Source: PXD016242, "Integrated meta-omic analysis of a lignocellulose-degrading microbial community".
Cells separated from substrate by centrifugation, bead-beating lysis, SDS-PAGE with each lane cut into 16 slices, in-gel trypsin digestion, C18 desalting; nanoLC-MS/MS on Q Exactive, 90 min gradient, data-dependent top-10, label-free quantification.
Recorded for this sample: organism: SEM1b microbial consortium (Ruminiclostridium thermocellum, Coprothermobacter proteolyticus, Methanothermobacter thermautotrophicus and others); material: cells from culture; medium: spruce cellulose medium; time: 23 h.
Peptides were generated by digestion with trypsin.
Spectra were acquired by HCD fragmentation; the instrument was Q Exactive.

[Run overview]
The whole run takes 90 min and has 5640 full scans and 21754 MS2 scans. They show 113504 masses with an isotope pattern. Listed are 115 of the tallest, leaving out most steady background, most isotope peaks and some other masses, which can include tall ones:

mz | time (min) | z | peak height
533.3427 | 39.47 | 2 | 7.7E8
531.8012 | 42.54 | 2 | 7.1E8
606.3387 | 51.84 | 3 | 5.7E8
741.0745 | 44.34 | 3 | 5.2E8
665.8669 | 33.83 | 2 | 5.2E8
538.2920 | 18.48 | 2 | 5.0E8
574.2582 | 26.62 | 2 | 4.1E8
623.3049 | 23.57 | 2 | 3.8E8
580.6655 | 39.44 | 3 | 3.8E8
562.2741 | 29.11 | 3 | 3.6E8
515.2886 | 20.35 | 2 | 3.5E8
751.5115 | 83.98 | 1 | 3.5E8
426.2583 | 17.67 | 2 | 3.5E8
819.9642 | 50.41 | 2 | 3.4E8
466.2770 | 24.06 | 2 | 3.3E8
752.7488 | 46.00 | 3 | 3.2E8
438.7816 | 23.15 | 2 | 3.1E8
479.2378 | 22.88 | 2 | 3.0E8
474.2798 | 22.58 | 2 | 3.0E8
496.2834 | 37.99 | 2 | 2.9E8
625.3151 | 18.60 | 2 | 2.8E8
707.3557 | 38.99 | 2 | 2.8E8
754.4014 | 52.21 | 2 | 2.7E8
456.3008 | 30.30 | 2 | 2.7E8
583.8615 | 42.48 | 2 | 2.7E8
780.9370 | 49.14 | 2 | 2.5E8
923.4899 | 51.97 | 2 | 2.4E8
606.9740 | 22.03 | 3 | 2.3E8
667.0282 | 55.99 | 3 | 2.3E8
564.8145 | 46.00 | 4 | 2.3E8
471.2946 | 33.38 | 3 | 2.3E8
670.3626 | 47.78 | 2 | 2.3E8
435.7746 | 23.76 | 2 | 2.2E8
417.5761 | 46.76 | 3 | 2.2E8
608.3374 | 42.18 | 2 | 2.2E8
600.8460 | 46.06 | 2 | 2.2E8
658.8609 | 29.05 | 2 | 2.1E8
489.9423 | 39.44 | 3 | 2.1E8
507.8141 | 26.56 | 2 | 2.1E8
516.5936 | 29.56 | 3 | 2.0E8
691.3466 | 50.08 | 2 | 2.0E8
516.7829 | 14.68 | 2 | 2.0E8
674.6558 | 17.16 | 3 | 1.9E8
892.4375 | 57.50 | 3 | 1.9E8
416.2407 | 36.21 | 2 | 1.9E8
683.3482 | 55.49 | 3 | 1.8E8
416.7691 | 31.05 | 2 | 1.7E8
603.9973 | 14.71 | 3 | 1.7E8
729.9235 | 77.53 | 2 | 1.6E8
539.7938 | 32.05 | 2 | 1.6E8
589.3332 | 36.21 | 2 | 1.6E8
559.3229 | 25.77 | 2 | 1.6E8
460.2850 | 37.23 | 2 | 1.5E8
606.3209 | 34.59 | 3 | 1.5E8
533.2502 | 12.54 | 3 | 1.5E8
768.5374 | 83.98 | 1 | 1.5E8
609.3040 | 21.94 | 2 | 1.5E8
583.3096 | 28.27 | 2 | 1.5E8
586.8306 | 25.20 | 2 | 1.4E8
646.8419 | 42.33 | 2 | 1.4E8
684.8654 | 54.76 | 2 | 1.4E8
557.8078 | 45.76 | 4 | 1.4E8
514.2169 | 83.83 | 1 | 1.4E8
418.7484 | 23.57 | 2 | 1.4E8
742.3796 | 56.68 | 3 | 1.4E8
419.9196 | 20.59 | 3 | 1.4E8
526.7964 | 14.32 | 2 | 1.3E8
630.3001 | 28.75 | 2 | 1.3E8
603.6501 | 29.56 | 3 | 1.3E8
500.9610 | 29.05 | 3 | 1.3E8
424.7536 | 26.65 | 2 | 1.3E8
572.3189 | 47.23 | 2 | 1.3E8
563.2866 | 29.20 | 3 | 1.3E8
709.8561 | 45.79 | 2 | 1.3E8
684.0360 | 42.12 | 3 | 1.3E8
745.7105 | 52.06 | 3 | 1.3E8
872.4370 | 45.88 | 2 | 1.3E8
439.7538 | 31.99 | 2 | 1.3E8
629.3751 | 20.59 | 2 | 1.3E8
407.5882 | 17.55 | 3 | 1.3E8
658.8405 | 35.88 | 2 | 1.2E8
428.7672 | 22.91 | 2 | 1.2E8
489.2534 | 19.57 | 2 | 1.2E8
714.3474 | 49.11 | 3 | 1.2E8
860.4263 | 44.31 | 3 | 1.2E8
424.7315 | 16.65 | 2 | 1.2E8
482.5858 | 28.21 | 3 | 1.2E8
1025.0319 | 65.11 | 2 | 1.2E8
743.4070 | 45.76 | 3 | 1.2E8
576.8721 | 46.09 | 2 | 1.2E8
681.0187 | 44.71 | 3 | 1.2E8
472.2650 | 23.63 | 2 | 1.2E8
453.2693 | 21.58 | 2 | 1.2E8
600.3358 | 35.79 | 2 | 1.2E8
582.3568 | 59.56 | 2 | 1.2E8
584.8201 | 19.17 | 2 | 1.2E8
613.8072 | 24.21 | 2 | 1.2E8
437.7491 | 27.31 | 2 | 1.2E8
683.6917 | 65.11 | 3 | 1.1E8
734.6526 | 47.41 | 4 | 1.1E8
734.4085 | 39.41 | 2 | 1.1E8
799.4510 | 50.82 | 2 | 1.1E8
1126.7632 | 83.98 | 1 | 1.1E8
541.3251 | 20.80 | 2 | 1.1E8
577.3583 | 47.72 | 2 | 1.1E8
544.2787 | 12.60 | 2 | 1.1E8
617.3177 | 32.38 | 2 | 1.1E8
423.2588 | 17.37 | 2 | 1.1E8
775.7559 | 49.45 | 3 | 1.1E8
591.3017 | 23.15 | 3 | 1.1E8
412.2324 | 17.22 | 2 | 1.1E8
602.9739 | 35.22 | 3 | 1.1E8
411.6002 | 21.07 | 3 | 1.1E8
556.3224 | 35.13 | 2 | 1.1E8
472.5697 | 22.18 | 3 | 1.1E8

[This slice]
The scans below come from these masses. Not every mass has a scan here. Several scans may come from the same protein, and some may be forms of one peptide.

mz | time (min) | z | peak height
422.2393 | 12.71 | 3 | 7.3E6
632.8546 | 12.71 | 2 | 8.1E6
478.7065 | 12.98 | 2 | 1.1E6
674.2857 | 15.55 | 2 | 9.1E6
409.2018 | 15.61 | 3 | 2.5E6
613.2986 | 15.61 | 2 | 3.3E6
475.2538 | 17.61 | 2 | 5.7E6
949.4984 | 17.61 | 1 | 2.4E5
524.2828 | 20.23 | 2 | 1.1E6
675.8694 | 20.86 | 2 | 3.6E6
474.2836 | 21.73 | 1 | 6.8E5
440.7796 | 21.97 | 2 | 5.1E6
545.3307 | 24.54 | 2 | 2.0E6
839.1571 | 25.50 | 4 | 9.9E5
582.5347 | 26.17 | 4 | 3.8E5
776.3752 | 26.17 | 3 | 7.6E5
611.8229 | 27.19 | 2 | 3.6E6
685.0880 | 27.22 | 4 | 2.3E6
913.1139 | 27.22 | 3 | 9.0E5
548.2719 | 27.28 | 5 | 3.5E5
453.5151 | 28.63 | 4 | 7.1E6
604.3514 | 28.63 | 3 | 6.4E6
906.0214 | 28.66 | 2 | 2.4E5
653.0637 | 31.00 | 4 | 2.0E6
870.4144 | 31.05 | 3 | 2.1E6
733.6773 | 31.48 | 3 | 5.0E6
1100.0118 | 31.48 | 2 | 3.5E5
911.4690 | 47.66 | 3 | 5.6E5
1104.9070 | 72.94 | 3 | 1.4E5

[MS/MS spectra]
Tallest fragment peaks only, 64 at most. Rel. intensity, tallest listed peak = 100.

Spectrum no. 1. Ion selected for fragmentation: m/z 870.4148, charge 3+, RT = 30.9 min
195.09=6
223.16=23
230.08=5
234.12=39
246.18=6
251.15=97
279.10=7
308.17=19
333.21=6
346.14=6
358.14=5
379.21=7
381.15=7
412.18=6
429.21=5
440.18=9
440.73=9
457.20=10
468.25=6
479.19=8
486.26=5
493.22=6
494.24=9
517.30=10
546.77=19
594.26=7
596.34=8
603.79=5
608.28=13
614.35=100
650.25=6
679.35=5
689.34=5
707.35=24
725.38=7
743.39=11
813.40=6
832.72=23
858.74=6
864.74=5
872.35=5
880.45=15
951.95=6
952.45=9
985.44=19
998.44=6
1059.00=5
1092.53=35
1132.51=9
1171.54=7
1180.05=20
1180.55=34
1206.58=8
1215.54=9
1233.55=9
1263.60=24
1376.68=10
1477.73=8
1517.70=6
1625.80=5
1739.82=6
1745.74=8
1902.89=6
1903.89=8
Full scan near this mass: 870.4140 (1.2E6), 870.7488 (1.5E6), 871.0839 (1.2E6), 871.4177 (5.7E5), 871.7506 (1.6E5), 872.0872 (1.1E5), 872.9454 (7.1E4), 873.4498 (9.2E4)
Peaks accounted for:
- 614.35: y6+
- 251.15: b2+
- 1092.53: y10+
- 1180.55: y22++ M+1
- 1263.60: y12+
- 707.35: b7+
- 223.16: a2+
- 832.72: y23+++
- 1180.05: y22++
- 985.44: b9+
- 308.17: b3+
- 546.77: y10++
- 880.45: y8+
- 608.28: b6+
- 743.39: y7+
- 1376.68: y13+
- 517.30: y5+
- 1132.51: b10+
- 440.73: y8++
- 952.45: y17++ M+1
- 1215.54: b11-H2O+
- 494.24: b5+
- 1233.55: b11+
- 1206.58: y11+
- 1477.73: y14+
- 479.19: internal PDHE
- 596.34: y6-H2O+
- 1903.89: y17+ M+1
- 381.15: internal HGAD
- 379.21: b4+
- 279.10: internal YD
- 725.38: y7-H2O+
- 1171.54: y22-NH3++
- 1739.82: y16+
- 951.95: y17++
- 246.18: y2+
- 333.21: y3+
- 1517.70: b14+
- 468.25: internal PPSSV
- 195.09: internal HG
- 1902.89: y17+
- 998.44: b18++
- 493.22: b9++
- 230.08: internal DN
- 864.74: precursor-NH3+++
- 689.34: b7-H2O+
- 603.79: y11++
- 679.35: a7+
- 358.14: internal GADN
Proposed sequence: IHGADNVYDFTLGNPDHEPPSSVK - 99%

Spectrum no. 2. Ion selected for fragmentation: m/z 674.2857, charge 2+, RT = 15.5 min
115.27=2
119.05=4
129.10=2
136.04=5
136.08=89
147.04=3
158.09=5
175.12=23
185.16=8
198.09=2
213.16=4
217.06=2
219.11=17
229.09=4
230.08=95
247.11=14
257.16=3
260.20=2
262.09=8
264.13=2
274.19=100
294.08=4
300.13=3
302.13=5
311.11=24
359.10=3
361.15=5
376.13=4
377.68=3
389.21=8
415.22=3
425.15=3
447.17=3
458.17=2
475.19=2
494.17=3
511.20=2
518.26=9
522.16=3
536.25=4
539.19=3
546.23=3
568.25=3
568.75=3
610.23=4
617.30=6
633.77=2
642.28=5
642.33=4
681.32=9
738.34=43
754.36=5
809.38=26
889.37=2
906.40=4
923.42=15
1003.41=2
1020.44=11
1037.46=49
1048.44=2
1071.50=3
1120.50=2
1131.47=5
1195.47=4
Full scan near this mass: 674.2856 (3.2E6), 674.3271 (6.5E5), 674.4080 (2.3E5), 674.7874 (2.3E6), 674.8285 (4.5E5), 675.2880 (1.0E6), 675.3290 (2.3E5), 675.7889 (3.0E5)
Peaks accounted for:
- 274.19: y2+
- 136.08: imm(Y)
- 1037.46: y9+
- 738.34: y6+
- 809.38: y7+
- 311.11: b2+
- 175.12: y1+
- 923.42: y8+
- 247.11: b2-CH4SO+
- 1020.44: y9-NH3+
- 518.26: y4+
- 681.32: y5+
- 389.21: y3+
- 262.09: internal M[Oxidation]N
- 642.28: precursor-CH4SO++
- 361.15: b3-CH4SO+
- 158.09: y1-NH3+
- 229.09: internal NN
- 610.23: b5+
- 376.13: internal M[Oxidation]NN
- 906.40: y8-NH3+
- 425.15: b3+
- 257.16: y2-NH3+
- 447.17: internal M[Oxidation]NNA
- 522.16: b4-NH3+
- 300.13: internal NNA
- 539.19: b4+
- 546.23: b5-CH4SO+
- 475.19: b4-CH4SO+
- 1120.50: y10-CH4SO+
- 511.20: a4+
Proposed sequence: YM[Oxidation]NNAGYEDVR - 99%

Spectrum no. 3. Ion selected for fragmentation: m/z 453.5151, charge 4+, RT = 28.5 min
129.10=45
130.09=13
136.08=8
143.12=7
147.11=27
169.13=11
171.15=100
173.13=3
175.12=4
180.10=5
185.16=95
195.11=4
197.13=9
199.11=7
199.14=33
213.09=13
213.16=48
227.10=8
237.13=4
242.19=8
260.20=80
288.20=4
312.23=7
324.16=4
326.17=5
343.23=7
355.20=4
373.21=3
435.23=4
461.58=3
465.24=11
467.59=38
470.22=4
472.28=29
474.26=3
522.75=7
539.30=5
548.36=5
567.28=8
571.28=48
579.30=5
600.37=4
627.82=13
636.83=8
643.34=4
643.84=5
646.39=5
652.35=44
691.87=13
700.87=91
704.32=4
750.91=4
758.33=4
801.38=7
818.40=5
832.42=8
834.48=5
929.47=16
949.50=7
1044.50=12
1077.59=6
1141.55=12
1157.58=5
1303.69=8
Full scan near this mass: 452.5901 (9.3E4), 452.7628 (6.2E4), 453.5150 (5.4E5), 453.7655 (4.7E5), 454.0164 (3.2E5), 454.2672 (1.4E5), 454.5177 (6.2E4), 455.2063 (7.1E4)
Peaks accounted for:
- 171.15: a2+
- 185.16: internal VI-CO
- 700.87: y12++
- 260.20: y2+
- 213.16: internal VI
- 129.10: y1-H2O+
- 652.35: y11++
- 467.59: y12+++
- 199.14: b2+
- 472.28: y4+
- 147.11: y1+
- 213.09: internal PD
- 130.09: y1-NH3+
- 691.87: y12-H2O++
- 169.13: internal VP-CO
- 197.13: internal VP
- 227.10: internal PE
- 242.19: y2-H2O+
- 1303.69: y11+
- 567.28: internal PPEKD
- 949.50: y8+
- 199.11: internal PE-CO
- 312.23: b3+
- 1077.59: y9+
- 539.30: y9++
- 326.17: internal PDL
- 834.48: y7+
- 643.84: y11-H2O++ M+1
- 324.16: internal PPE
- 643.34: y11-H2O++
- 600.37: y5+
- 435.23: y11+++
- 704.32: internal PEKDSF
- 355.20: internal PEK
- 470.22: internal PEKD
- 195.11: internal PP
Proposed sequence: VVIVPPEKDSFKPDLK - 99%

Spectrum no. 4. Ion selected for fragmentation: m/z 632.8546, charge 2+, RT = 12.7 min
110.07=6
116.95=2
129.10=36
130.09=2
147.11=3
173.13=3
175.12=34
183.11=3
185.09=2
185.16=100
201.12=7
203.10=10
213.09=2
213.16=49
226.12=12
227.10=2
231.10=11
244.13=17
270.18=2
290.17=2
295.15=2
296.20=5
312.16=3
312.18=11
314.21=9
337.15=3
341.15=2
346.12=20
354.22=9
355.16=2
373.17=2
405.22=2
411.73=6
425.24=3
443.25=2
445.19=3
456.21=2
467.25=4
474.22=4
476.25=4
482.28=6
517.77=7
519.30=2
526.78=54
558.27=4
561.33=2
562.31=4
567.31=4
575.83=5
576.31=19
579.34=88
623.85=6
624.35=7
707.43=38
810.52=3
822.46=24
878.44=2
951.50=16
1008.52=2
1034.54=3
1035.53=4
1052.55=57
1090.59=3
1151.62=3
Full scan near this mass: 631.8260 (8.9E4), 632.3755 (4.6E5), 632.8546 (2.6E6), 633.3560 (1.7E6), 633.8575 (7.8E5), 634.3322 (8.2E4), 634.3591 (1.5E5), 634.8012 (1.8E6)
Peaks accounted for:
- 185.16: a2+
- 579.34: y5+
- 1052.55: y9+
- 526.78: y9++
- 213.16: b2+
- 707.43: y6+
- 175.12: y1+
- 822.46: y7+
- 346.12: internal TED
- 576.31: y10++
- 244.13: internal DK
- 951.50: y8+
- 231.10: internal TE
- 312.18: y2+
- 203.10: internal TE-CO
- 314.21: b3+
- 354.22: y6++
- 624.35: precursor-H2O++ M+1
- 201.12: internal VT
- 517.77: y9-H2O++
- 110.07: imm(H)
- 623.85: precursor-H2O++
- 411.73: y7++
- 482.28: y4+
- 296.20: b3-H2O+
- 467.25: y8-H2O++
- 476.25: y8++
- 567.31: y10-H2O++
- 562.31: y5-NH3+
- 474.22: internal TEDK
- 1035.53: y9-NH3+
- 558.27: b5+
- 183.11: internal VT-H2O
- 1151.62: y10+
- 1034.54: y9-H2O+
- 425.24: b4-H2O+
- 445.19: internal VTED
- 173.13: internal VT-CO
- 1090.59: b10+
- 373.17: internal EDK
- 355.16: internal EDK-H2O
- 213.09: internal TE-H2O
- 290.17: y5++
- 443.25: b4+
- 405.22: internal PGIH
- 295.15: y2-NH3+
Proposed sequence: IVTEDKPGIHR - 99%

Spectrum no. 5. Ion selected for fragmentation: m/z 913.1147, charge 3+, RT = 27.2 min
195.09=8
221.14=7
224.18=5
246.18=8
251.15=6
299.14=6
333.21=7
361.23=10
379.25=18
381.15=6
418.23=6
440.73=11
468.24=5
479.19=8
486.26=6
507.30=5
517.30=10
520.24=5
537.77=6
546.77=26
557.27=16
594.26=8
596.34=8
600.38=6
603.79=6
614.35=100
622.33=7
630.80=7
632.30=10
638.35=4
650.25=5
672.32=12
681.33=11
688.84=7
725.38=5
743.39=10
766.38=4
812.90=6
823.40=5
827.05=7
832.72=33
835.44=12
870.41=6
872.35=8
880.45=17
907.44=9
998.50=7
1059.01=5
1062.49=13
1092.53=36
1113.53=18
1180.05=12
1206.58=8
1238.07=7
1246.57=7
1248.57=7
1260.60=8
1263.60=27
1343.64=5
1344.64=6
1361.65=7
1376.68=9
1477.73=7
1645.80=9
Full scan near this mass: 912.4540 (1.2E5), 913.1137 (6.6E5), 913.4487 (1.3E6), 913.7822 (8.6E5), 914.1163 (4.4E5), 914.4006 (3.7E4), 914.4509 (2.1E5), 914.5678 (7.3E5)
Compared with scan 1, the neutral mass is about 128.10 Da heavier. The peaks in common include that scan's y10++, y11+, y11++, y12+, y13+, y14+, y22++ and y23+++. Moved by the same mass: scan 1's b2+ to 379.25 (b3+ here), b4+ to 507.30 (b5+ here), b5+ to 622.33 (b6+ here), b7+ to 835.44 (b8+ here), b9+ to 1113.53 (b10+ here).
Peaks accounted for:
- 614.35: y6+
- 1092.53: y10+
- 832.72: y23+++
- 1263.60: y12+
- 546.77: y10++
- 379.25: b3+
- 1113.53: b10+
- 880.45: y8+
- 557.27: b10++
- 1062.49: b19++
- 835.44: b8+
- 672.32: b12-H2O++
- 1180.05: y22++
- 681.33: b12++
- 440.73: y8++
- 632.30: y12++
- 361.23: b3-H2O+
- 517.30: y5+
- 743.39: y7+
- 1376.68: y13+
- 907.44: precursor-NH3+++
- 1645.80: b15+
- 195.09: internal HG
- 246.18: y2+
- 1206.58: y11+
- 596.34: y6-H2O+
- 479.19: internal PDHE
- 1260.60: b11+
- 622.33: b6+
- 1477.73: y14+
- 630.80: b11++
- 1246.57: b23++
- 998.50: b9+
- 1361.65: b12+
- 688.84: y13++
- 333.21: y3+
- 1238.07: b23-NH3++
- 1248.57: y23++
- 251.15: internal IH
- 418.23: b8++
- 870.41: y16++
- 812.90: y15++
- 537.77: y10-H2O++
- 603.79: y11++
- 1344.64: b12-H2O+ M+1
- 381.15: internal HGAD
- 725.38: y7-H2O+
- 224.18: b2-H2O+
- 468.24: internal PPSSV
- 1343.64: b12-H2O+
- 507.30: b5+
- 823.40: b15++
- 766.38: b14++
Proposed sequence: KIHGADNVYDFTLGNPDHEPPSSVK - 99%

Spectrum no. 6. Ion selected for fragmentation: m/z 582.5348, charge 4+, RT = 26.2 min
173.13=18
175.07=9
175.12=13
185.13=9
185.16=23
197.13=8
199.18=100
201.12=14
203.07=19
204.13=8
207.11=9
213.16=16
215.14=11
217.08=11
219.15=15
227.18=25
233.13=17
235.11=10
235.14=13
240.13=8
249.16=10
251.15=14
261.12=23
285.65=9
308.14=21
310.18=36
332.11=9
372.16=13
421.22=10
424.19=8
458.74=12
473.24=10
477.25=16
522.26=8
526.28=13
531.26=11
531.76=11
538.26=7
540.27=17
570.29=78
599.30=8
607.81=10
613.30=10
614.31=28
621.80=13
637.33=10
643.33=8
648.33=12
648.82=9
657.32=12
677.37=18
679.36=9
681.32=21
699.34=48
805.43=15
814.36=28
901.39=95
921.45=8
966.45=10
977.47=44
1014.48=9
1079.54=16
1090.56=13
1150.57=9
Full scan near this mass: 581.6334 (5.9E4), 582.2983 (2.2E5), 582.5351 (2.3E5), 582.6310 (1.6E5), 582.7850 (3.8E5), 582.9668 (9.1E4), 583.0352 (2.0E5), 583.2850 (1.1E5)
Peaks accounted for:
- 901.39: y7+
- 570.29: y4+
- 699.34: y5+
- 310.18: y2+
- 814.36: y6+
- 540.27: b9++
- 1079.54: b9+
- 621.80: b10++
- 657.32: b11++
- 531.76: b9-NH3++
- 531.26: b9-H2O++
- 473.24: y3+
- 966.45: b8+
- 613.30: b10-NH3++
- 1014.48: y8+
- 332.11: internal SDE
- 285.65: y4++
- 424.19: internal PYY
- 240.13: b2-H2O+
Proposed sequence: KEKEYNSSIYAISDEPYYK - 99%

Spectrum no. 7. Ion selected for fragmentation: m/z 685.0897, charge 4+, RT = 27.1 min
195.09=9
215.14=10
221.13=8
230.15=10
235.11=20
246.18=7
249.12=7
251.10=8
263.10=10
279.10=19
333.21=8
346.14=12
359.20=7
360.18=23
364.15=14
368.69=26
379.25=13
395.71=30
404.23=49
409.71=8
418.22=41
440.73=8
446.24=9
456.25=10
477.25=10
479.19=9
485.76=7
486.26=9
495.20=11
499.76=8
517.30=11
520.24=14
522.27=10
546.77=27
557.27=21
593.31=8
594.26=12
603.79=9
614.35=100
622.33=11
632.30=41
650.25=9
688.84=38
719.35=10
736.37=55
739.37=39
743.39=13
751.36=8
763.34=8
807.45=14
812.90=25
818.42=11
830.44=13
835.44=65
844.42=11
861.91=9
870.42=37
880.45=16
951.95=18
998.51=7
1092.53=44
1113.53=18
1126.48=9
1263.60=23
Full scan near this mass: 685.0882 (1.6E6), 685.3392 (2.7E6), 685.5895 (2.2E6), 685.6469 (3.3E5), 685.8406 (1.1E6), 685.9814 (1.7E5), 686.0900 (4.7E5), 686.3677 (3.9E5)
The same neutral mass as scan 5, in a different charge state and at about the same time. The peaks in common include scan 5's y10+, y10++, y11++, y12+, y12++, y13++, y15++ and y16++.
Peaks accounted for:
- 614.35: y6+
- 835.44: b8+
- 736.37: b7+
- 1092.53: y10+
- 632.30: y12++
- 418.22: b8++
- 739.37: y14++
- 688.84: y13++
- 870.42: y16++
- 546.77: y10++
- 368.69: b7++
- 812.90: y15++
- 1263.60: y12+
- 360.18: b7-NH3++
- 557.27: b10++
- 235.11: internal DF-CO
- 279.10: internal YD
- 1113.53: b10+
- 951.95: y17++
- 880.45: y8+
- 364.15: internal DFT
- 807.45: a8+
- 743.39: y7+
- 379.25: b3+
- 346.14: internal DFT-H2O
- 622.33: b6+
- 818.42: b8-NH3+
- 517.30: y5+
- 215.14: internal TL
- 719.35: b7-NH3+
- 263.10: internal DF
- 861.91: y16-NH3++
- 603.79: y11++
- 479.19: internal PDHE
- 195.09: internal HG
- 409.71: b8-NH3++
- 221.13: internal FT-CO
- 333.21: y3+
- 499.76: b9++
- 251.10: internal YD-CO
- 440.73: y8++
- 246.18: y2+
- 249.12: internal FT
- 998.51: b9+
Proposed sequence: KIHGADNVYDFTLGNPDHEPPSSVK - 99%

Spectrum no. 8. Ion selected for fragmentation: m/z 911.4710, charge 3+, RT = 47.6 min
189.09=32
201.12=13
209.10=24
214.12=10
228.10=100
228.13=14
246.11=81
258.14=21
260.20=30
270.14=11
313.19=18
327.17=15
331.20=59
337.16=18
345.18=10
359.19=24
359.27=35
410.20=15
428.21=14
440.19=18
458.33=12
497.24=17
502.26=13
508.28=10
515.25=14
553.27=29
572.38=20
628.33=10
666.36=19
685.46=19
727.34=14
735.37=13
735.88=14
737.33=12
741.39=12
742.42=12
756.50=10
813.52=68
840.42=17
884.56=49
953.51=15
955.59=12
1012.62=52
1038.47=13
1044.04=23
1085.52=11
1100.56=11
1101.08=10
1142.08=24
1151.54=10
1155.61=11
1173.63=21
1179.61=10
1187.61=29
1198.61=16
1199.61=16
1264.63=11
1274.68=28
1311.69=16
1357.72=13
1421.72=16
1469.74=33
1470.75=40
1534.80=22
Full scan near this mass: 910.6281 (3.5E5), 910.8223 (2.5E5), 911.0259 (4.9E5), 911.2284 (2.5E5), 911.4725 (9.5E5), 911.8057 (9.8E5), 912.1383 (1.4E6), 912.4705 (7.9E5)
Peaks accounted for: no assignments
Proposed sequence: not identified

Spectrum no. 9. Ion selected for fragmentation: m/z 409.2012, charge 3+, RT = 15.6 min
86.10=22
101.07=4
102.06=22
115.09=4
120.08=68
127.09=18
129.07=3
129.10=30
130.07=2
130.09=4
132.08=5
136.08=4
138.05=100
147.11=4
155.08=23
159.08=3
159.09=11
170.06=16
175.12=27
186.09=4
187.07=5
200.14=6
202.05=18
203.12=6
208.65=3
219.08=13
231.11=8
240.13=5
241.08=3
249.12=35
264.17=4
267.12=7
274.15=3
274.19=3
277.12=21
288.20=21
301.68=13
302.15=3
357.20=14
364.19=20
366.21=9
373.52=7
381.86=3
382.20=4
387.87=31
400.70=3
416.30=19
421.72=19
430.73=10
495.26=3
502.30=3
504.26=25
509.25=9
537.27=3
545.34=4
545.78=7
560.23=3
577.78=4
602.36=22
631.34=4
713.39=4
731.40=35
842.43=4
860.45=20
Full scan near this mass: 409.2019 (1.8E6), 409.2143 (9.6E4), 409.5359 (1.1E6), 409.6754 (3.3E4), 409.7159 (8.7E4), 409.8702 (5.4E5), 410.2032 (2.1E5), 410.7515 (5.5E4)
Peaks accounted for:
- 120.08: imm(F)
- 731.40: y6+
- 249.12: internal FE-CO
- 387.87: precursor-CH4SO+++
- 175.12: y1+
- 504.26: y8++
- 155.08: b2-CH4SO+
- 102.06: imm(E)
- 86.10: imm(L/I)
- 602.36: y5+
- 288.20: y2+
- 277.12: internal FE
- 860.45: y7+
- 421.72: y7-H2O++
- 416.30: y3+
- 357.20: y6-H2O++
- 301.68: y5++
- 219.08: b2+
- 430.73: y7++
- 366.21: y6++
- 545.78: y9-CH4SO++
- 200.14: y3-NH3++
- 187.07: internal EG
- 545.34: y4+
- 713.39: y6-H2O+
- 842.43: y7-H2O+
- 264.17: y4-H2O++
- 577.78: y9++
- 208.65: y3++
- 495.26: y8-H2O++
- 302.15: b3-CH4SO+
- 560.23: b5-CH4SO+
- 159.08: internal EG-CO
Proposed sequence: AM[Oxidation]FEEGEKLR - 99%

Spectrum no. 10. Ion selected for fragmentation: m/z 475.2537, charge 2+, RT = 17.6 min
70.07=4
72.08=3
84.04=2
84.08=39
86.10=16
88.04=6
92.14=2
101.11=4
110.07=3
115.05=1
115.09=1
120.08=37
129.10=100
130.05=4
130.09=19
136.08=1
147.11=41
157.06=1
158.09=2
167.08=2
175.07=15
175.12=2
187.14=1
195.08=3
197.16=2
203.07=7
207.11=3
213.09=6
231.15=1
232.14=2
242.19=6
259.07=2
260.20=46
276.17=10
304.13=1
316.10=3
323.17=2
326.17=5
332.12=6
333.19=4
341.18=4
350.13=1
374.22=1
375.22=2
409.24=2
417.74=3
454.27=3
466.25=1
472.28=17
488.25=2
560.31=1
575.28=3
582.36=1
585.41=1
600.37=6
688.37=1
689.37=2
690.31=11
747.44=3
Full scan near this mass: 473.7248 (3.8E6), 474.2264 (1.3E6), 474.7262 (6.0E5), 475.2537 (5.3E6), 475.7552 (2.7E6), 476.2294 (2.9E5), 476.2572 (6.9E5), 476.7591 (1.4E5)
Against scan 3, the neutral mass is about 861.54 Da lighter. Shared peaks include that scan's y1+, y2+, y4+ and y5+.
Peaks accounted for:
- 129.10: y1-H2O+
- 260.20: y2+
- 147.11: y1+
- 84.08: imm(K-NH3)
- 120.08: imm(F)
- 130.09: y1-NH3+
- 472.28: y4+
- 86.10: imm(L/I)
- 175.07: a2+
- 690.31: b6+
- 276.17: internal FK
- 203.07: b2+
- 600.37: y5+
- 332.12: b3-H2O+
- 88.04: a1+
- 213.09: internal PD
- 242.19: y2-H2O+
- 326.17: internal PDL
- 341.18: internal KPD
- 70.07: imm(P)
- 101.11: imm(K)
- 417.74: y7++
- 454.27: y4-H2O+
- 747.44: y6+
- 575.28: b5+
- 375.22: y3+
- 488.25: internal FKPD
- 374.22: y6++
- 582.36: y5-H2O+
- 466.25: precursor-H2O++
- 350.13: b3+
Proposed sequence: DSFKPDLK - 99%

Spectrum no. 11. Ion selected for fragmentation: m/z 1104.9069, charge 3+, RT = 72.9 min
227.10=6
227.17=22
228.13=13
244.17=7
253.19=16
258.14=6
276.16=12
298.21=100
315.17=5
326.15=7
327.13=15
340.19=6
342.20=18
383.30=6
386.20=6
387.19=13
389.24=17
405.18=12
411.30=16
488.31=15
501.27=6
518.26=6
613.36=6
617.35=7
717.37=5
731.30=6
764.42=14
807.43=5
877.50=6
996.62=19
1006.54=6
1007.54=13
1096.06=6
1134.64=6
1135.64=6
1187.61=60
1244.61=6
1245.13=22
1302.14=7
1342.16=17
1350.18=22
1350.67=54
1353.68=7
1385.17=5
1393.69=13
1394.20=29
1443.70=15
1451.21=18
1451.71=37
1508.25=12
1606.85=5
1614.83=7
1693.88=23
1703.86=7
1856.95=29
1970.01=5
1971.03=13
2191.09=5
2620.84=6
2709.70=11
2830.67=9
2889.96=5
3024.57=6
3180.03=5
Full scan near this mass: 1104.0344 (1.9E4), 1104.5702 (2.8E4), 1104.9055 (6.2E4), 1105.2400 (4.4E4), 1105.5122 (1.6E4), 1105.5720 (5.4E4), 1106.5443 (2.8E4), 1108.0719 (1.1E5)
Peaks accounted for:
- 298.21: b3+
- 1187.61: y20++
- 1350.67: y23++ M+1
- 1451.71: y25++ M+1
- 1856.95: y15+
- 1394.20: y24++ M+1
- 1693.88: y14+
- 1350.18: y23++
- 227.17: internal II
- 1451.21: y25++
- 342.20: internal IIN[Deamidated]
- 389.24: y3+
- 411.30: b4+
- 488.31: y4+
- 764.42: y6+
- 1007.54: y8+ M+1
- 1393.69: y24++
- 405.18: internal PSGY
- 276.16: y2+
- 326.15: internal PNN
- 617.35: y5+
- 383.30: a4+
- 1135.64: y9+ M+1
- 258.14: y2-H2O+
- 1006.54: y8+
- 518.26: internal PSGYI
- 1134.64: y9+
- 877.50: y7+
- 613.36: b6+
- 1606.85: y13+
- 1385.17: y24-NH3++
- 807.43: b8-NH3+
Proposed sequence: AIIIN[Deamidated]SPNNPSGYIYSEETLKEIFEVLEK with an M+1 precursor - 30%; AIIIN[Deamidated]SPN[Deamidated]NPSGYIYSEETLKEIFEVLEK - 25%; AIIIN[Deamidated]SPNN[Deamidated]PSGYIYSEETLKEIFEVLEK - 20%; AIIINSPNN[Deamidated]PSGYIYSEETLKEIFEVLEK with an M+1 precursor - 10%

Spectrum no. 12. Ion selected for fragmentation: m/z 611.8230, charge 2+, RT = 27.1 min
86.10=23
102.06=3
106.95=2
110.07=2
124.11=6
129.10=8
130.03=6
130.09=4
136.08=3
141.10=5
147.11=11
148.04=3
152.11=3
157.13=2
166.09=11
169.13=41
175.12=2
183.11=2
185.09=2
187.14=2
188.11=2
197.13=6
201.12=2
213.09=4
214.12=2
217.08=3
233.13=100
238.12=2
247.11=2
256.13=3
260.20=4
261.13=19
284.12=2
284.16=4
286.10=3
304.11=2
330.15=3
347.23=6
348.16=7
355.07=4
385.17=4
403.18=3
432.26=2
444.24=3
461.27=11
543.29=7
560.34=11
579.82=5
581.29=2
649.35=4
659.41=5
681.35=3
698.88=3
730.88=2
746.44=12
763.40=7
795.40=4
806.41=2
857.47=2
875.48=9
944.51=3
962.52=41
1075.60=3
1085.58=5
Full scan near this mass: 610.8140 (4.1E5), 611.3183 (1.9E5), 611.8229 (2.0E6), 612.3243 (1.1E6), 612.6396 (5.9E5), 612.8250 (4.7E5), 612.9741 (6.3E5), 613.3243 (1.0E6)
Peaks accounted for:
- 233.13: a2+
- 962.52: y9+
- 86.10: imm(L/I)
- 261.13: b2+
- 746.44: y7+
- 560.34: y5+
- 147.11: y1+
- 461.27: y4+
- 875.48: y8+
- 129.10: y1-H2O+
- 348.16: b3+
- 347.23: y3+
- 197.13: b2-CH4SO+
- 579.82: precursor-CH4SO++
- 659.41: y6+
- 130.09: y1-NH3+
- 284.16: b3-CH4SO+
- 260.20: y2+
- 944.51: y9-H2O+
- 444.24: y4-NH3+
- 1075.60: y10+
- 403.18: internal SESV
- 217.08: internal SE
- 286.10: internal SES-H2O
- 330.15: b3-H2O+
- 102.06: imm(E)
- 183.11: internal IS-H2O
- 304.11: internal SES
- 201.12: internal IS
- 857.47: y8-H2O+
- 214.12: internal VN
Proposed sequence: M[Oxidation]ISESVVNSLK - 99%

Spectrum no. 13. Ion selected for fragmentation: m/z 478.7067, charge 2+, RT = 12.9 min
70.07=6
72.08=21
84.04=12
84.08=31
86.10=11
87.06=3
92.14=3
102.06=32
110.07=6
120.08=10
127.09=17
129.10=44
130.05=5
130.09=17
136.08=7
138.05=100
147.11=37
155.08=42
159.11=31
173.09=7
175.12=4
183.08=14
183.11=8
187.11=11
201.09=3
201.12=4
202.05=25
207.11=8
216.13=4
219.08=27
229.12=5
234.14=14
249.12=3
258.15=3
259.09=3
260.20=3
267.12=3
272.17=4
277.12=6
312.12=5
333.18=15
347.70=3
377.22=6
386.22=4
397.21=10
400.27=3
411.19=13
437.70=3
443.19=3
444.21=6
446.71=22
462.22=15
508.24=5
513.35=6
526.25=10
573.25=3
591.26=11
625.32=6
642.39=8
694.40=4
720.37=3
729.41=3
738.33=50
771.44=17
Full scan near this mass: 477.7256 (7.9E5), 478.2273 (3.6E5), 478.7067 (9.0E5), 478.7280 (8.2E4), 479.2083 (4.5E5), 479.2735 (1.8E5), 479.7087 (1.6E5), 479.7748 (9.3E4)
Relative to scan 9, the neutral mass is about 269.18 Da lighter. Shared peaks include that scan's b2+. Shifted by that mass, divided by the ion's charge: that scan's y3+ to 147.11 (y1+ here), y5+ to 333.18 (y3+ here), y6+ to 462.22 (y4+ here), y7+ to 591.26 (y5+ here), y9++ to 443.19 (y7++ here).
Peaks accounted for:
- 738.33: y6+
- 129.10: y1-H2O+
- 155.08: b2-CH4SO+
- 147.11: y1+
- 102.06: imm(E)
- 84.08: imm(K-NH3)
- 219.08: b2+
- 446.71: precursor-CH4SO++
- 130.09: y1-NH3+
- 333.18: y3+
- 462.22: y4+
- 411.19: y7-CH4SO++
- 84.04: imm(E-H2O)
- 591.26: y5+
- 120.08: imm(F)
- 444.21: y4-H2O+
- 443.19: y7++
- 258.15: y2-H2O+
- 573.25: y5-H2O+
Proposed sequence: AM[Oxidation]FEEGEK - 99%

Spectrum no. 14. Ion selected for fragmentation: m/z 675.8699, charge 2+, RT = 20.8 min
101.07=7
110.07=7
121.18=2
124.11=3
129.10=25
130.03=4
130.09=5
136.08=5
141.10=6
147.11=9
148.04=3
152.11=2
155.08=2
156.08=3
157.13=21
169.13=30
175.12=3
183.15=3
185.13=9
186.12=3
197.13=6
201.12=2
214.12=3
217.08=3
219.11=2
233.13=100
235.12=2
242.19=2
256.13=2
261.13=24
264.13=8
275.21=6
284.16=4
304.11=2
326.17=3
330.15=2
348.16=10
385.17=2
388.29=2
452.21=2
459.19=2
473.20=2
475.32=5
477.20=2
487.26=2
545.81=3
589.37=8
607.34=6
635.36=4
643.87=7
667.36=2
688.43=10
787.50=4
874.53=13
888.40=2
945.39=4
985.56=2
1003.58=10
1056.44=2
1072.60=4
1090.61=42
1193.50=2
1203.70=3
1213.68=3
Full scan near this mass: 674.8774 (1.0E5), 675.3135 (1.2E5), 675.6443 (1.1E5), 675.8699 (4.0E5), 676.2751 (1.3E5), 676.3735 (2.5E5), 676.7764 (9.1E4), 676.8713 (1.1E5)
Against scan 12, the neutral mass is about 128.09 Da heavier. Shared peaks include that scan's b2+, b3+ and y1+. Shifted by that mass: that scan's y2+ to 388.29 (y3+ here), y3+ to 475.32 (y4+ here), y4+ to 589.37 (y5+ here), y5+ to 688.43 (y6+ here), y6+ to 787.50 (y7+ here).
Peaks accounted for:
- 233.13: a2+
- 1090.61: y10+
- 129.10: y1-H2O+
- 261.13: b2+
- 874.53: y8+
- 1003.58: y9+
- 688.43: y6+
- 348.16: b3+
- 147.11: y1+
- 589.37: y5+
- 643.87: precursor-CH4SO++
- 275.21: y2+
- 197.13: b2-CH4SO+
- 130.09: y1-NH3+
- 475.32: y4+
- 787.50: y7+
- 284.16: b3-CH4SO+
- 1072.60: y10-H2O+
- 545.81: y10++
- 1203.70: y11+
- 186.12: internal VN-CO
- 214.12: internal VN
- 217.08: internal SE
- 459.19: b4-H2O+
- 330.15: b3-H2O+
- 388.29: y3+
- 985.56: y9-H2O+
- 201.12: internal IS
- 304.11: internal SES
- 667.36: precursor-NH3++
- 477.20: b4+
- 242.19: internal LK
Proposed sequence: M[Oxidation]ISESVVNSLKK - 99%

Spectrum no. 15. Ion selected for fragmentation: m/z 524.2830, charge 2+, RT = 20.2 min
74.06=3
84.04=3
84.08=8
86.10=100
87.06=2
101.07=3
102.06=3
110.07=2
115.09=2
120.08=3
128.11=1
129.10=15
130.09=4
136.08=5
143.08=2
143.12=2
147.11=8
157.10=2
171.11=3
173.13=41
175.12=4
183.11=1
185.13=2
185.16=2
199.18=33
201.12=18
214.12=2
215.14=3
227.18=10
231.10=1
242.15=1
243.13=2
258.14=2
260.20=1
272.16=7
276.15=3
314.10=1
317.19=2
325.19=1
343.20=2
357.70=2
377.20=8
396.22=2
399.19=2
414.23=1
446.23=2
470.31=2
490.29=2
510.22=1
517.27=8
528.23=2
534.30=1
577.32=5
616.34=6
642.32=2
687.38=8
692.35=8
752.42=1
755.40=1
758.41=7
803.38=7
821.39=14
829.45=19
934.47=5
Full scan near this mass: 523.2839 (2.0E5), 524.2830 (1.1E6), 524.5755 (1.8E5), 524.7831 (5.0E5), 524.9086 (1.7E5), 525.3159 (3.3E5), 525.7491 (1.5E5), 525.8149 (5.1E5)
Peaks accounted for:
- 86.10: imm(L/I)
- 173.13: internal SI-CO
- 199.18: a2+
- 201.12: internal SI
- 129.10: y1-H2O+
- 821.39: y7+
- 227.18: b2+
- 692.35: y6+
- 377.20: y3+
- 147.11: y1+
- 84.08: imm(K-NH3)
- 803.38: y7-H2O+
- 934.47: y8+
- 577.32: y5+
- 130.09: y1-NH3+
- 102.06: imm(E)
- 74.06: imm(T)
- 215.14: internal IT
- 276.15: y2+
- 84.04: imm(E-H2O)
- 243.13: internal LE
- 258.14: y2-H2O+
- 490.29: y4+
- 183.11: internal SI-H2O
- 231.10: internal TE
Proposed sequence: ILEN[Deamidated]SITEK - 99%

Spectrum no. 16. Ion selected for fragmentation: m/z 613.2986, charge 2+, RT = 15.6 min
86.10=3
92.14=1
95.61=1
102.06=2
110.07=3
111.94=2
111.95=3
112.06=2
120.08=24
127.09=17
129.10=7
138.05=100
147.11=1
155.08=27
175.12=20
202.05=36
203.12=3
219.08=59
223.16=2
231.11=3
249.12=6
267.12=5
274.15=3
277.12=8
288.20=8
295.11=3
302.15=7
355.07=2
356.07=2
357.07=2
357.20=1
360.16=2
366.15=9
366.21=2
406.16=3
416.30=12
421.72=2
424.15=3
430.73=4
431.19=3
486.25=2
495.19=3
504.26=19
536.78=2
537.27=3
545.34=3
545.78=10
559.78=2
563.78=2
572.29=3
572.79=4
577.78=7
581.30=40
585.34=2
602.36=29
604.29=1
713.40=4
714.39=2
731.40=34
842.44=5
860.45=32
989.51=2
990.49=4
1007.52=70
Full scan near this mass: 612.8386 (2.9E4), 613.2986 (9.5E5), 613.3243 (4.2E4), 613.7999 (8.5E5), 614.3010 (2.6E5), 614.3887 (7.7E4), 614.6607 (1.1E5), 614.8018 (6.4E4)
The same neutral mass as scan 9, in a different charge state and at about the same time. The peaks in common include scan 9's y4+, y5+, y6+, y6++, y7+, y7++, y8++ and y9++.
Peaks accounted for:
- 1007.52: y8+
- 219.08: b2+
- 581.30: precursor-CH4SO++
- 731.40: y6+
- 860.45: y7+
- 602.36: y5+
- 155.08: b2-CH4SO+
- 120.08: imm(F)
- 175.12: y1+
- 504.26: y8++
- 416.30: y3+
- 545.78: y9-CH4SO++
- 366.15: b3+
- 277.12: internal FE
- 288.20: y2+
- 577.78: y9++
- 302.15: b3-CH4SO+
- 249.12: internal FE-CO
- 842.44: y7-H2O+
- 267.12: internal M[Oxidation]F-CO
- 990.49: y8-NH3+
- 713.40: y6-H2O+
- 430.73: y7++
- 86.10: imm(L/I)
- 545.34: y4+
- 406.16: internal FEE
- 295.11: internal M[Oxidation]F
- 431.19: b4-CH4SO+
- 495.19: b4+
- 424.15: internal M[Oxidation]FE
- 421.72: y7-H2O++
- 366.21: y6++
- 989.51: y8-H2O+
- 102.06: imm(E)
- 585.34: y5-NH3+
- 357.20: y6-H2O++
- 604.29: precursor-H2O++
Proposed sequence: AM[Oxidation]FEEGEKLR - 99%

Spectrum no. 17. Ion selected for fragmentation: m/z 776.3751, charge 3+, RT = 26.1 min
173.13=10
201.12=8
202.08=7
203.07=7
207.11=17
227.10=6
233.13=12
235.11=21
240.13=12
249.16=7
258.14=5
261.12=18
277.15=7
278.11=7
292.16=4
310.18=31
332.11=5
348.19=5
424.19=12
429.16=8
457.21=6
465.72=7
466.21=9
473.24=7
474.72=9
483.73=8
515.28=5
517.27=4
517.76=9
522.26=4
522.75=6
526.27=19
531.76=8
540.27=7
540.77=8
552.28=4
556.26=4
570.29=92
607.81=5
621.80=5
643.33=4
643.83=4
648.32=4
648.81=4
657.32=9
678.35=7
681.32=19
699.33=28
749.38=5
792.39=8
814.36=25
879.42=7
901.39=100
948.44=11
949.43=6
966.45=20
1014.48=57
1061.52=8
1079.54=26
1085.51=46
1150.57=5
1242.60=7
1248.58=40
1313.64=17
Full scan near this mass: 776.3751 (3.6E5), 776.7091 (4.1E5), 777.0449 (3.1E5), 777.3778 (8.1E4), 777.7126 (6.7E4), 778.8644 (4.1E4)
The same neutral mass as scan 6, at another charge and at about the same time. The peaks in common include that scan's b11++, y2+, y3+, y4+, y5+, y6+, y7+ and y8+.
Peaks accounted for:
- 901.39: y7+
- 570.29: y4+
- 1014.48: y8+
- 1085.51: y9+
- 1248.58: y10+
- 310.18: y2+
- 699.33: y5+
- 1079.54: b9+
- 814.36: y6+
- 235.11: internal YA
- 966.45: b8+
- 261.12: internal PY
- 1313.64: b11+
- 207.11: internal YA-CO
- 233.13: internal PY-CO
- 424.19: internal PYY
- 240.13: b2-H2O+
- 948.44: b8-H2O+
- 173.13: internal SI-CO
- 474.72: b8-H2O++
- 657.32: b11++
- 201.12: internal SI
- 540.77: b9++ M+1
- 429.16: internal SDEP
- 483.73: b8++
- 1061.52: b9-H2O+
- 792.39: b6+
- 473.24: y3+
- 278.11: internal YN
- 249.16: internal IY-CO
- 1242.60: b10+
- 203.07: internal SD
- 879.42: b7+
- 678.35: b5+
- 277.15: internal IY
- 202.08: internal NS
- 540.27: b9++
- 949.43: b8-NH3+
- 227.10: internal EP
- 348.19: internal IYA
- 515.28: b4+
- 332.11: internal SDE
- 621.80: b10++
- 258.14: b2+
- 648.81: b11-NH3++
- 552.28: y4-H2O+
- 292.16: y2-H2O+
- 648.32: b11-H2O++
Proposed sequence: KEKEYNSSIYAISDEPYYK - 99%

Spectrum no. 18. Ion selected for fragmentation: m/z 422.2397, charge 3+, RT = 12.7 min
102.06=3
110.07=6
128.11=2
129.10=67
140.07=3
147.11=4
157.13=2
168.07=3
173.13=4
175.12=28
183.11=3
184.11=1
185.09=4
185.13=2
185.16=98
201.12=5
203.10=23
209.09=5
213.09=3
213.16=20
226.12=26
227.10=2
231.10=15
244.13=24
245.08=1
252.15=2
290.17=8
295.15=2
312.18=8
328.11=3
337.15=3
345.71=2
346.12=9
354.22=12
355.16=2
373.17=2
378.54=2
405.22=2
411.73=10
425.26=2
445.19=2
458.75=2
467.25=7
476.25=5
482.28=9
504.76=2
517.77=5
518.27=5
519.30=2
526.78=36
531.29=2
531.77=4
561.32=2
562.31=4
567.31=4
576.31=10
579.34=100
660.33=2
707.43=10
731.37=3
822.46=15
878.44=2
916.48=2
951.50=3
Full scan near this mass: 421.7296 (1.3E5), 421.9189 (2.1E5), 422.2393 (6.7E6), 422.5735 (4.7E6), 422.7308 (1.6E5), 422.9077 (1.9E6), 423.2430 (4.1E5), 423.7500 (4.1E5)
Same neutral mass as scan 4, in a different charge state and at about the same time. Shared peaks include that scan's y6+, y6++, y7+, y7++, y8+, y8++, y9++ and y10++.
Peaks accounted for:
- 579.34: y5+
- 185.16: a2+
- 526.78: y9++
- 175.12: y1+
- 244.13: internal DK
- 203.10: internal TE-CO
- 213.16: b2+
- 231.10: internal TE
- 822.46: y7+
- 354.22: y6++
- 411.73: y7++
- 707.43: y6+
- 576.31: y10++
- 482.28: y4+
- 346.12: internal TED
- 312.18: y2+
- 290.17: y5++
- 467.25: y8-H2O++
- 110.07: imm(H)
- 201.12: internal VT
- 476.25: y8++
- 518.27: y9-H2O++ M+1
- 517.77: y9-H2O++
- 173.13: internal VT-CO
- 567.31: y10-H2O++
- 562.31: y5-NH3+
- 102.06: imm(E)
- 951.50: y8+
- 183.11: internal VT-H2O
- 328.11: internal TED-H2O
- 213.09: internal TE-H2O
- 425.26: y3+
- 295.15: y2-NH3+
- 405.22: internal PGIH
- 355.16: internal EDK-H2O
- 373.17: internal EDK
- 345.71: y6-NH3++
- 445.19: internal VTED
- 245.08: internal ED
Proposed sequence: IVTEDKPGIHR - 99%

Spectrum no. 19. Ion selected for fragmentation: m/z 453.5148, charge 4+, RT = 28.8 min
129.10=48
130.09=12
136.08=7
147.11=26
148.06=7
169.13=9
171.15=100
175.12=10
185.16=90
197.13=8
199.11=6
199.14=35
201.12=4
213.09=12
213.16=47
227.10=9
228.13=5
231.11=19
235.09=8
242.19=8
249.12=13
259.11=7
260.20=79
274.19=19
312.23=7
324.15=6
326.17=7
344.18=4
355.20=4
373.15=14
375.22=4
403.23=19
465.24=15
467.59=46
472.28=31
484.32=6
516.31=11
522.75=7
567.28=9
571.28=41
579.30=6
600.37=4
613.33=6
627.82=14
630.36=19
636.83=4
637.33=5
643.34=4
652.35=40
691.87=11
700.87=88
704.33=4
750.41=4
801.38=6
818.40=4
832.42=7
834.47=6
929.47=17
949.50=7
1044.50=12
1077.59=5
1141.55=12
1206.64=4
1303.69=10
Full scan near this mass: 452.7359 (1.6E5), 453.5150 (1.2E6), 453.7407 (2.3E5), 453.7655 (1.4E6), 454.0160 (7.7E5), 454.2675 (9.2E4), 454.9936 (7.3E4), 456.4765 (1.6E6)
Same precursor as scan 3 and at about the same time. The peaks in common include scan 3's y5+, y7+, y8+, y9+, y11+, y11++, y12++ and y12+++.
Peaks accounted for:
- 171.15: a2+
- 185.16: internal VI-CO
- 700.87: y12++
- 260.20: y2+
- 129.10: y1-H2O+
- 213.16: internal VI
- 467.59: y12+++
- 652.35: y11++
- 199.14: b2+
- 472.28: y4+
- 147.11: y1+
- 130.09: y1-NH3+
- 213.09: internal PD
- 691.87: y12-H2O++
- 1303.69: y11+
- 227.10: internal PE
- 169.13: internal VP-CO
- 567.28: internal PPEKD
- 197.13: internal VP
- 242.19: y2-H2O+
- 949.50: y8+
- 312.23: b3+
- 326.17: internal PDL
- 199.11: internal PE-CO
- 324.15: internal PPE
- 834.47: y7+
- 1077.59: y9+
- 600.37: y5+
- 355.20: internal PEK
- 750.41: y13++
- 643.34: y11-H2O++
- 704.33: internal PEKDSF
- 1206.64: y10+
- 375.22: y3+
Proposed sequence: VVIVPPEKDSFKPDLK - 99%

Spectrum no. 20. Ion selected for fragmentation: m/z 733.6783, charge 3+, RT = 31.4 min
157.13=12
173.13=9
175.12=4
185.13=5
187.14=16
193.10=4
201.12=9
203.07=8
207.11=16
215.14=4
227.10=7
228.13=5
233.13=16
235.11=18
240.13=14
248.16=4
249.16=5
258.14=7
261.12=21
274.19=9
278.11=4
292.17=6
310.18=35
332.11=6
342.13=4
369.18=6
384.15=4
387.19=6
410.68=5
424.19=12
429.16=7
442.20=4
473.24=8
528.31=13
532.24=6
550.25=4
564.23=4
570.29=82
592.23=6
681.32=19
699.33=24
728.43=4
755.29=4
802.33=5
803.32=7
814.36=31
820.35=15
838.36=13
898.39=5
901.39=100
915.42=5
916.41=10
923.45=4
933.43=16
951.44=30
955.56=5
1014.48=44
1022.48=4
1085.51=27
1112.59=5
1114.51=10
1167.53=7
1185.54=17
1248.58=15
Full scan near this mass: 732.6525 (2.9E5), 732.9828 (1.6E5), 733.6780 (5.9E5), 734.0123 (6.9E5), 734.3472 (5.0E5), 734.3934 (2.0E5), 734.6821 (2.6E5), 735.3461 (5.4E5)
Compared with scan 17, the neutral mass is about 128.09 Da lighter. Shared peaks include that scan's y3+, y4+, y5+, y6+, y7+, y8+, y9+ and y10+. Shifted by that mass: that scan's b4+ to 387.19 (b3+ here), b5+ to 550.25 (b4+ here), b8+ to 838.36 (b7+ here), b9+ to 951.44 (b8+ here), b10+ to 1114.51 (b9+ here).
Peaks accounted for:
- 901.39: y7+
- 570.29: y4+
- 1014.48: y8+
- 310.18: y2+
- 814.36: y6+
- 951.44: b8+
- 1085.51: y9+
- 699.33: y5+
- 261.12: internal PY
- 235.11: internal YA
- 1185.54: b10+
- 233.13: internal PY-CO
- 933.43: b8-H2O+
- 207.11: internal YA-CO
- 1248.58: y10+
- 820.35: b7-H2O+
- 240.13: b2-H2O+
- 838.36: b7+
- 424.19: internal PYY
- 157.13: internal AI-CO
- 1114.51: b9+
- 201.12: internal SI
- 173.13: internal SI-CO
- 203.07: internal SD
- 473.24: y3+
- 429.16: internal SDEP
- 227.10: internal EP
- 1167.53: b10-H2O+
- 258.14: b2+
- 369.18: b3-H2O+
- 332.11: internal SDE
- 292.17: y2-H2O+
- 532.24: b4-H2O+
- 387.19: b3+
- 185.13: internal AI
- 410.68: b7-H2O++
- 550.25: b4+
- 342.13: internal DEP
- 442.20: y7-H2O++
- 923.45: a8+
- 278.11: internal YN
Proposed sequence: EKEYNSSIYAISDEPYYK - 99%

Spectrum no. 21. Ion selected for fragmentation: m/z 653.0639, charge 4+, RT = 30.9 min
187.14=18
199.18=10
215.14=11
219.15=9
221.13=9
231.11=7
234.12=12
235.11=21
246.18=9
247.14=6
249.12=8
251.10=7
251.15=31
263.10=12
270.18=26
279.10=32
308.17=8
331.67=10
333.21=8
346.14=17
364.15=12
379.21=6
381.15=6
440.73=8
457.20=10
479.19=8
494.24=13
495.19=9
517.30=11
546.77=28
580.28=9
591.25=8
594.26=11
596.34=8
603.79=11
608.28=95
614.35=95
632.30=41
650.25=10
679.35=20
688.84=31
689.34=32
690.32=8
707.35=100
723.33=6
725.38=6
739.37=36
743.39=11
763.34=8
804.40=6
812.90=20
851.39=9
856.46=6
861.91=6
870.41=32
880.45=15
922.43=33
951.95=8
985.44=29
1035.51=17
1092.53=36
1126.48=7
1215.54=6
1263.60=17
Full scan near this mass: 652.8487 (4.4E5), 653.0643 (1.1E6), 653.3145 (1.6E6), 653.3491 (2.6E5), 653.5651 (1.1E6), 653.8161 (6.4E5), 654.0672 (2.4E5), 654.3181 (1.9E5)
Same neutral mass as scan 1, at another charge and at about the same time. The peaks in common include scan 1's y7+, y8+, y8++, y10+, y10++, y11++, y12+ and y17++.
Peaks accounted for:
- 707.35: b7+
- 614.35: y6+
- 608.28: b6+
- 632.30: y12++
- 1092.53: y10+
- 739.37: y14++
- 689.34: y13++ M+1
- 279.10: internal YD
- 870.41: b8+
- 251.15: b2+
- 688.84: y13++
- 985.44: b9+
- 546.77: y10++
- 235.11: internal DF-CO
- 812.90: y15++
- 679.35: a7+
- 187.14: internal TL-CO
- 1263.60: y12+
- 346.14: internal DFT-H2O
- 880.45: y8+
- 494.24: b5+
- 364.15: internal DFT
- 263.10: internal DF
- 743.39: y7+
- 517.30: y5+
- 603.79: y11++
- 215.14: internal TL
- 580.28: a6+
- 246.18: y2+
- 221.13: internal FT-CO
- 951.95: y17++
- 690.32: b7-NH3+
- 479.19: internal PDHE
- 333.21: y3+
- 596.34: y6-H2O+
- 440.73: y8++
- 591.25: b6-NH3+
- 249.12: internal FT
- 308.17: b3+
- 231.11: internal FT-H2O
- 251.10: internal YD-CO
- 861.91: y16-NH3++
- 804.40: y15-NH3++
- 379.21: b4+
- 381.15: internal HGAD
- 1215.54: b11-H2O+
- 725.38: y7-H2O+
Proposed sequence: IHGADNVYDFTLGNPDHEPPSSVK - 99%
Looks chimeric with: GVIIAQNFDEAK (2+, m/z 652.85): b3+ 270.18, y6+ 723.33, y7+ 851.39, y8+ 922.43, y9+ 1035.51

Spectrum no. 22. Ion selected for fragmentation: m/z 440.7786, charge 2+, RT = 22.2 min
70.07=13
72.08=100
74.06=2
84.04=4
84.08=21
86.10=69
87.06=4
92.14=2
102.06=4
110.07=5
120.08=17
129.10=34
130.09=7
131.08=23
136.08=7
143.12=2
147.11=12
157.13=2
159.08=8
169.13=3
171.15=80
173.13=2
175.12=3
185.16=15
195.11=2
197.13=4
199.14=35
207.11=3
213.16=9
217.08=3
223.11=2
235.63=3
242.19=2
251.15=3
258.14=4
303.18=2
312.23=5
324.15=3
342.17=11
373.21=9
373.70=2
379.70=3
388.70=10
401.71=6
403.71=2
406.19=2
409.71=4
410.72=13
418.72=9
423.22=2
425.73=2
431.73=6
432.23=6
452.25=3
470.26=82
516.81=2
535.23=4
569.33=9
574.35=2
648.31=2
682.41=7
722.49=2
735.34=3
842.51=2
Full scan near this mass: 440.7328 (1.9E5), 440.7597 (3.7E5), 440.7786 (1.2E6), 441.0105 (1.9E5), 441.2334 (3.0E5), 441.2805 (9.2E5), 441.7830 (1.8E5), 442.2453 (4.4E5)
Against scan 19, this peptide measures about 930.49 Da lighter. Shared peaks include that scan's b2+, b3+ and y1+. Moved by the same mass, divided by the ion's charge: scan 19's y11+ to 373.21 (y3+ here), y12++ to 235.63 (y4++ here).
Peaks accounted for:
- 72.08: imm(V)
- 470.26: y4+
- 171.15: a2+
- 86.10: imm(L/I)
- 199.14: b2+
- 129.10: y1-H2O+
- 84.08: imm(K-NH3)
- 185.16: internal VI-CO
- 70.07: imm(P)
- 147.11: y1+
- 569.33: y5+
- 213.16: internal VI
- 373.21: y3+
- 682.41: y6+
- 130.09: y1-NH3+
- 312.23: b3+
- 102.06: imm(E)
- 197.13: internal VP
- 84.04: imm(E-H2O)
- 258.14: y2-H2O+
- 452.25: y4-H2O+
- 169.13: internal VP-CO
- 235.63: y4++
- 324.15: internal PPE
- 195.11: internal PP
- 423.22: internal VPPE
Proposed sequence: VVIVPPEK - 99%

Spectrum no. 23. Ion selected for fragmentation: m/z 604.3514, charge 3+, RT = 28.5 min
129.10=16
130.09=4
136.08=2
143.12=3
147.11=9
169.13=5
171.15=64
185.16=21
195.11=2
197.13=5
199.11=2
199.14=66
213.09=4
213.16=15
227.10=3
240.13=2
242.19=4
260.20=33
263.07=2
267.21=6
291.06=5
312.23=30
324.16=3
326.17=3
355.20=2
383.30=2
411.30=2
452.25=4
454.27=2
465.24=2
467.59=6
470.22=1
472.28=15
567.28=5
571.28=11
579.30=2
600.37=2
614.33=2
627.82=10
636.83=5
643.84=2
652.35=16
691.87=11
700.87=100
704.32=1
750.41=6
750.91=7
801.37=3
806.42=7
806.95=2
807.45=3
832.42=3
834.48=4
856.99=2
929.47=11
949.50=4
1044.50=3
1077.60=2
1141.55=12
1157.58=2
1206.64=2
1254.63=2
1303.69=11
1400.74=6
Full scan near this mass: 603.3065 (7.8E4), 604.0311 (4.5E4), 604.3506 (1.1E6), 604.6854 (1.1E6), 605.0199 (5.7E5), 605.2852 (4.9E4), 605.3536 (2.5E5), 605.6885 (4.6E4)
Same neutral mass as scan 3, in a different charge state and at about the same time. Shared peaks include scan 3's y4+, y5+, y7+, y8+, y9+, y11+, y11++ and y12++.
Peaks accounted for:
- 700.87: y12++
- 199.14: b2+
- 171.15: a2+
- 260.20: y2+
- 312.23: b3+
- 185.16: internal VI-CO
- 129.10: y1-H2O+
- 652.35: y11++
- 213.16: internal VI
- 472.28: y4+
- 1303.69: y11+
- 691.87: y12-H2O++
- 147.11: y1+
- 750.91: y13++ M+1
- 750.41: y13++
- 1400.74: y12+
- 567.28: internal PPEKD
- 169.13: internal VP-CO
- 197.13: internal VP
- 452.25: internal PPEK
- 949.50: y8+
- 130.09: y1-NH3+
- 213.09: internal PD
- 242.19: y2-H2O+
- 834.48: y7+
- 324.16: internal PPE
- 227.10: internal PE
- 807.45: y14++ M+1
- 326.17: internal PDL
- 1077.60: y9+
- 383.30: a4+
- 806.95: y14++
- 199.11: internal PE-CO
- 355.20: internal PEK
- 454.27: y4-H2O+
- 1206.64: y10+
- 411.30: b4+
- 195.11: internal PP
- 600.37: y5+
- 470.22: internal PEKD
- 704.32: internal PEKDSF
Proposed sequence: VVIVPPEKDSFKPDLK - 99%

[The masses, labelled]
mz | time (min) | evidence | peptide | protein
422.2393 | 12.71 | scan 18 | IVTEDKPGIHR | Aminotransferase (A3DCY7)
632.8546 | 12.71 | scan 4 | IVTEDKPGIHR | Aminotransferase (A3DCY7)
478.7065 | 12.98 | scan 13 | AM[Oxidation]FEEGEK | Aminotransferase (A3DCY7)
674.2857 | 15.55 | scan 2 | YM[Oxidation]NNAGYEDVR | Aminotransferase (A3DCY7)
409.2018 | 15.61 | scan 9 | AM[Oxidation]FEEGEKLR | Aminotransferase (A3DCY7)
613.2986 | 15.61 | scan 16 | AM[Oxidation]FEEGEKLR | Aminotransferase (A3DCY7)
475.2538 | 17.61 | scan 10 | DSFKPDLK | Aminotransferase (A3DCY7)
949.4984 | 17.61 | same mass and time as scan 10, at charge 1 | DSFKPDLK | Aminotransferase (A3DCY7)
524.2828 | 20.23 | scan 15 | ILEN[Deamidated]SITEK | Aminotransferase (A3DCY7)
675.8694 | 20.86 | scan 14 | M[Oxidation]ISESVVNSLKK | Aminotransferase (A3DCY7)
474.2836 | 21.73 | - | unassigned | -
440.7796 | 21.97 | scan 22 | VVIVPPEK | Aminotransferase (A3DCY7)
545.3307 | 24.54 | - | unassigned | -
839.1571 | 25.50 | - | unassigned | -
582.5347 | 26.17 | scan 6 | KEKEYNSSIYAISDEPYYK | Aminotransferase (A3DCY7)
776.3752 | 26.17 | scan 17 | KEKEYNSSIYAISDEPYYK | Aminotransferase (A3DCY7)
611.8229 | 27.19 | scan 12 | M[Oxidation]ISESVVNSLK | Aminotransferase (A3DCY7)
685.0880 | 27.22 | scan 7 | KIHGADNVYDFTLGNPDHEPPSSVK | Aminotransferase (A3DCY7)
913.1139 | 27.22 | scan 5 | KIHGADNVYDFTLGNPDHEPPSSVK | Aminotransferase (A3DCY7)
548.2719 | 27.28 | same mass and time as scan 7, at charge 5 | KIHGADNVYDFTLGNPDHEPPSSVK | Aminotransferase (A3DCY7)
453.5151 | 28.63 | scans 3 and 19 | VVIVPPEKDSFKPDLK | Aminotransferase (A3DCY7)
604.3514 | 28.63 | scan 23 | VVIVPPEKDSFKPDLK | Aminotransferase (A3DCY7)
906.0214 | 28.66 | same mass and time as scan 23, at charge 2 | VVIVPPEKDSFKPDLK | Aminotransferase (A3DCY7)
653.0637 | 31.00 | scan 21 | IHGADNVYDFTLGNPDHEPPSSVK | Aminotransferase (A3DCY7)
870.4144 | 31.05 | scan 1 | IHGADNVYDFTLGNPDHEPPSSVK | Aminotransferase (A3DCY7)
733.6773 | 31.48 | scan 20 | EKEYNSSIYAISDEPYYK | Aminotransferase (A3DCY7)
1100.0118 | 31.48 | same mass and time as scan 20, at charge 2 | EKEYNSSIYAISDEPYYK | Aminotransferase (A3DCY7)
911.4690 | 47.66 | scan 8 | unassigned | -
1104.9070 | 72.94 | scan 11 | AIIIN[Deamidated]SPNNPSGYIYSEETLKEIFEVLEK with an M+1 precursor (modification uncertain) | Aminotransferase (A3DCY7)

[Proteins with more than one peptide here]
- Scans 1, 2, 3, 4, 5, 6, 7, 9, 10, 11, 12, 13, 14, 15, 16, 17, 18, 19, 20, 21, 22 and 23: 15 peptides of Aminotransferase (Cthe_0580, A3DCY7, Acetivibrio thermocellus). These scans cover residues 1-12, 18-52, 58-79, 145-169 and 172-219 of its 397 residues.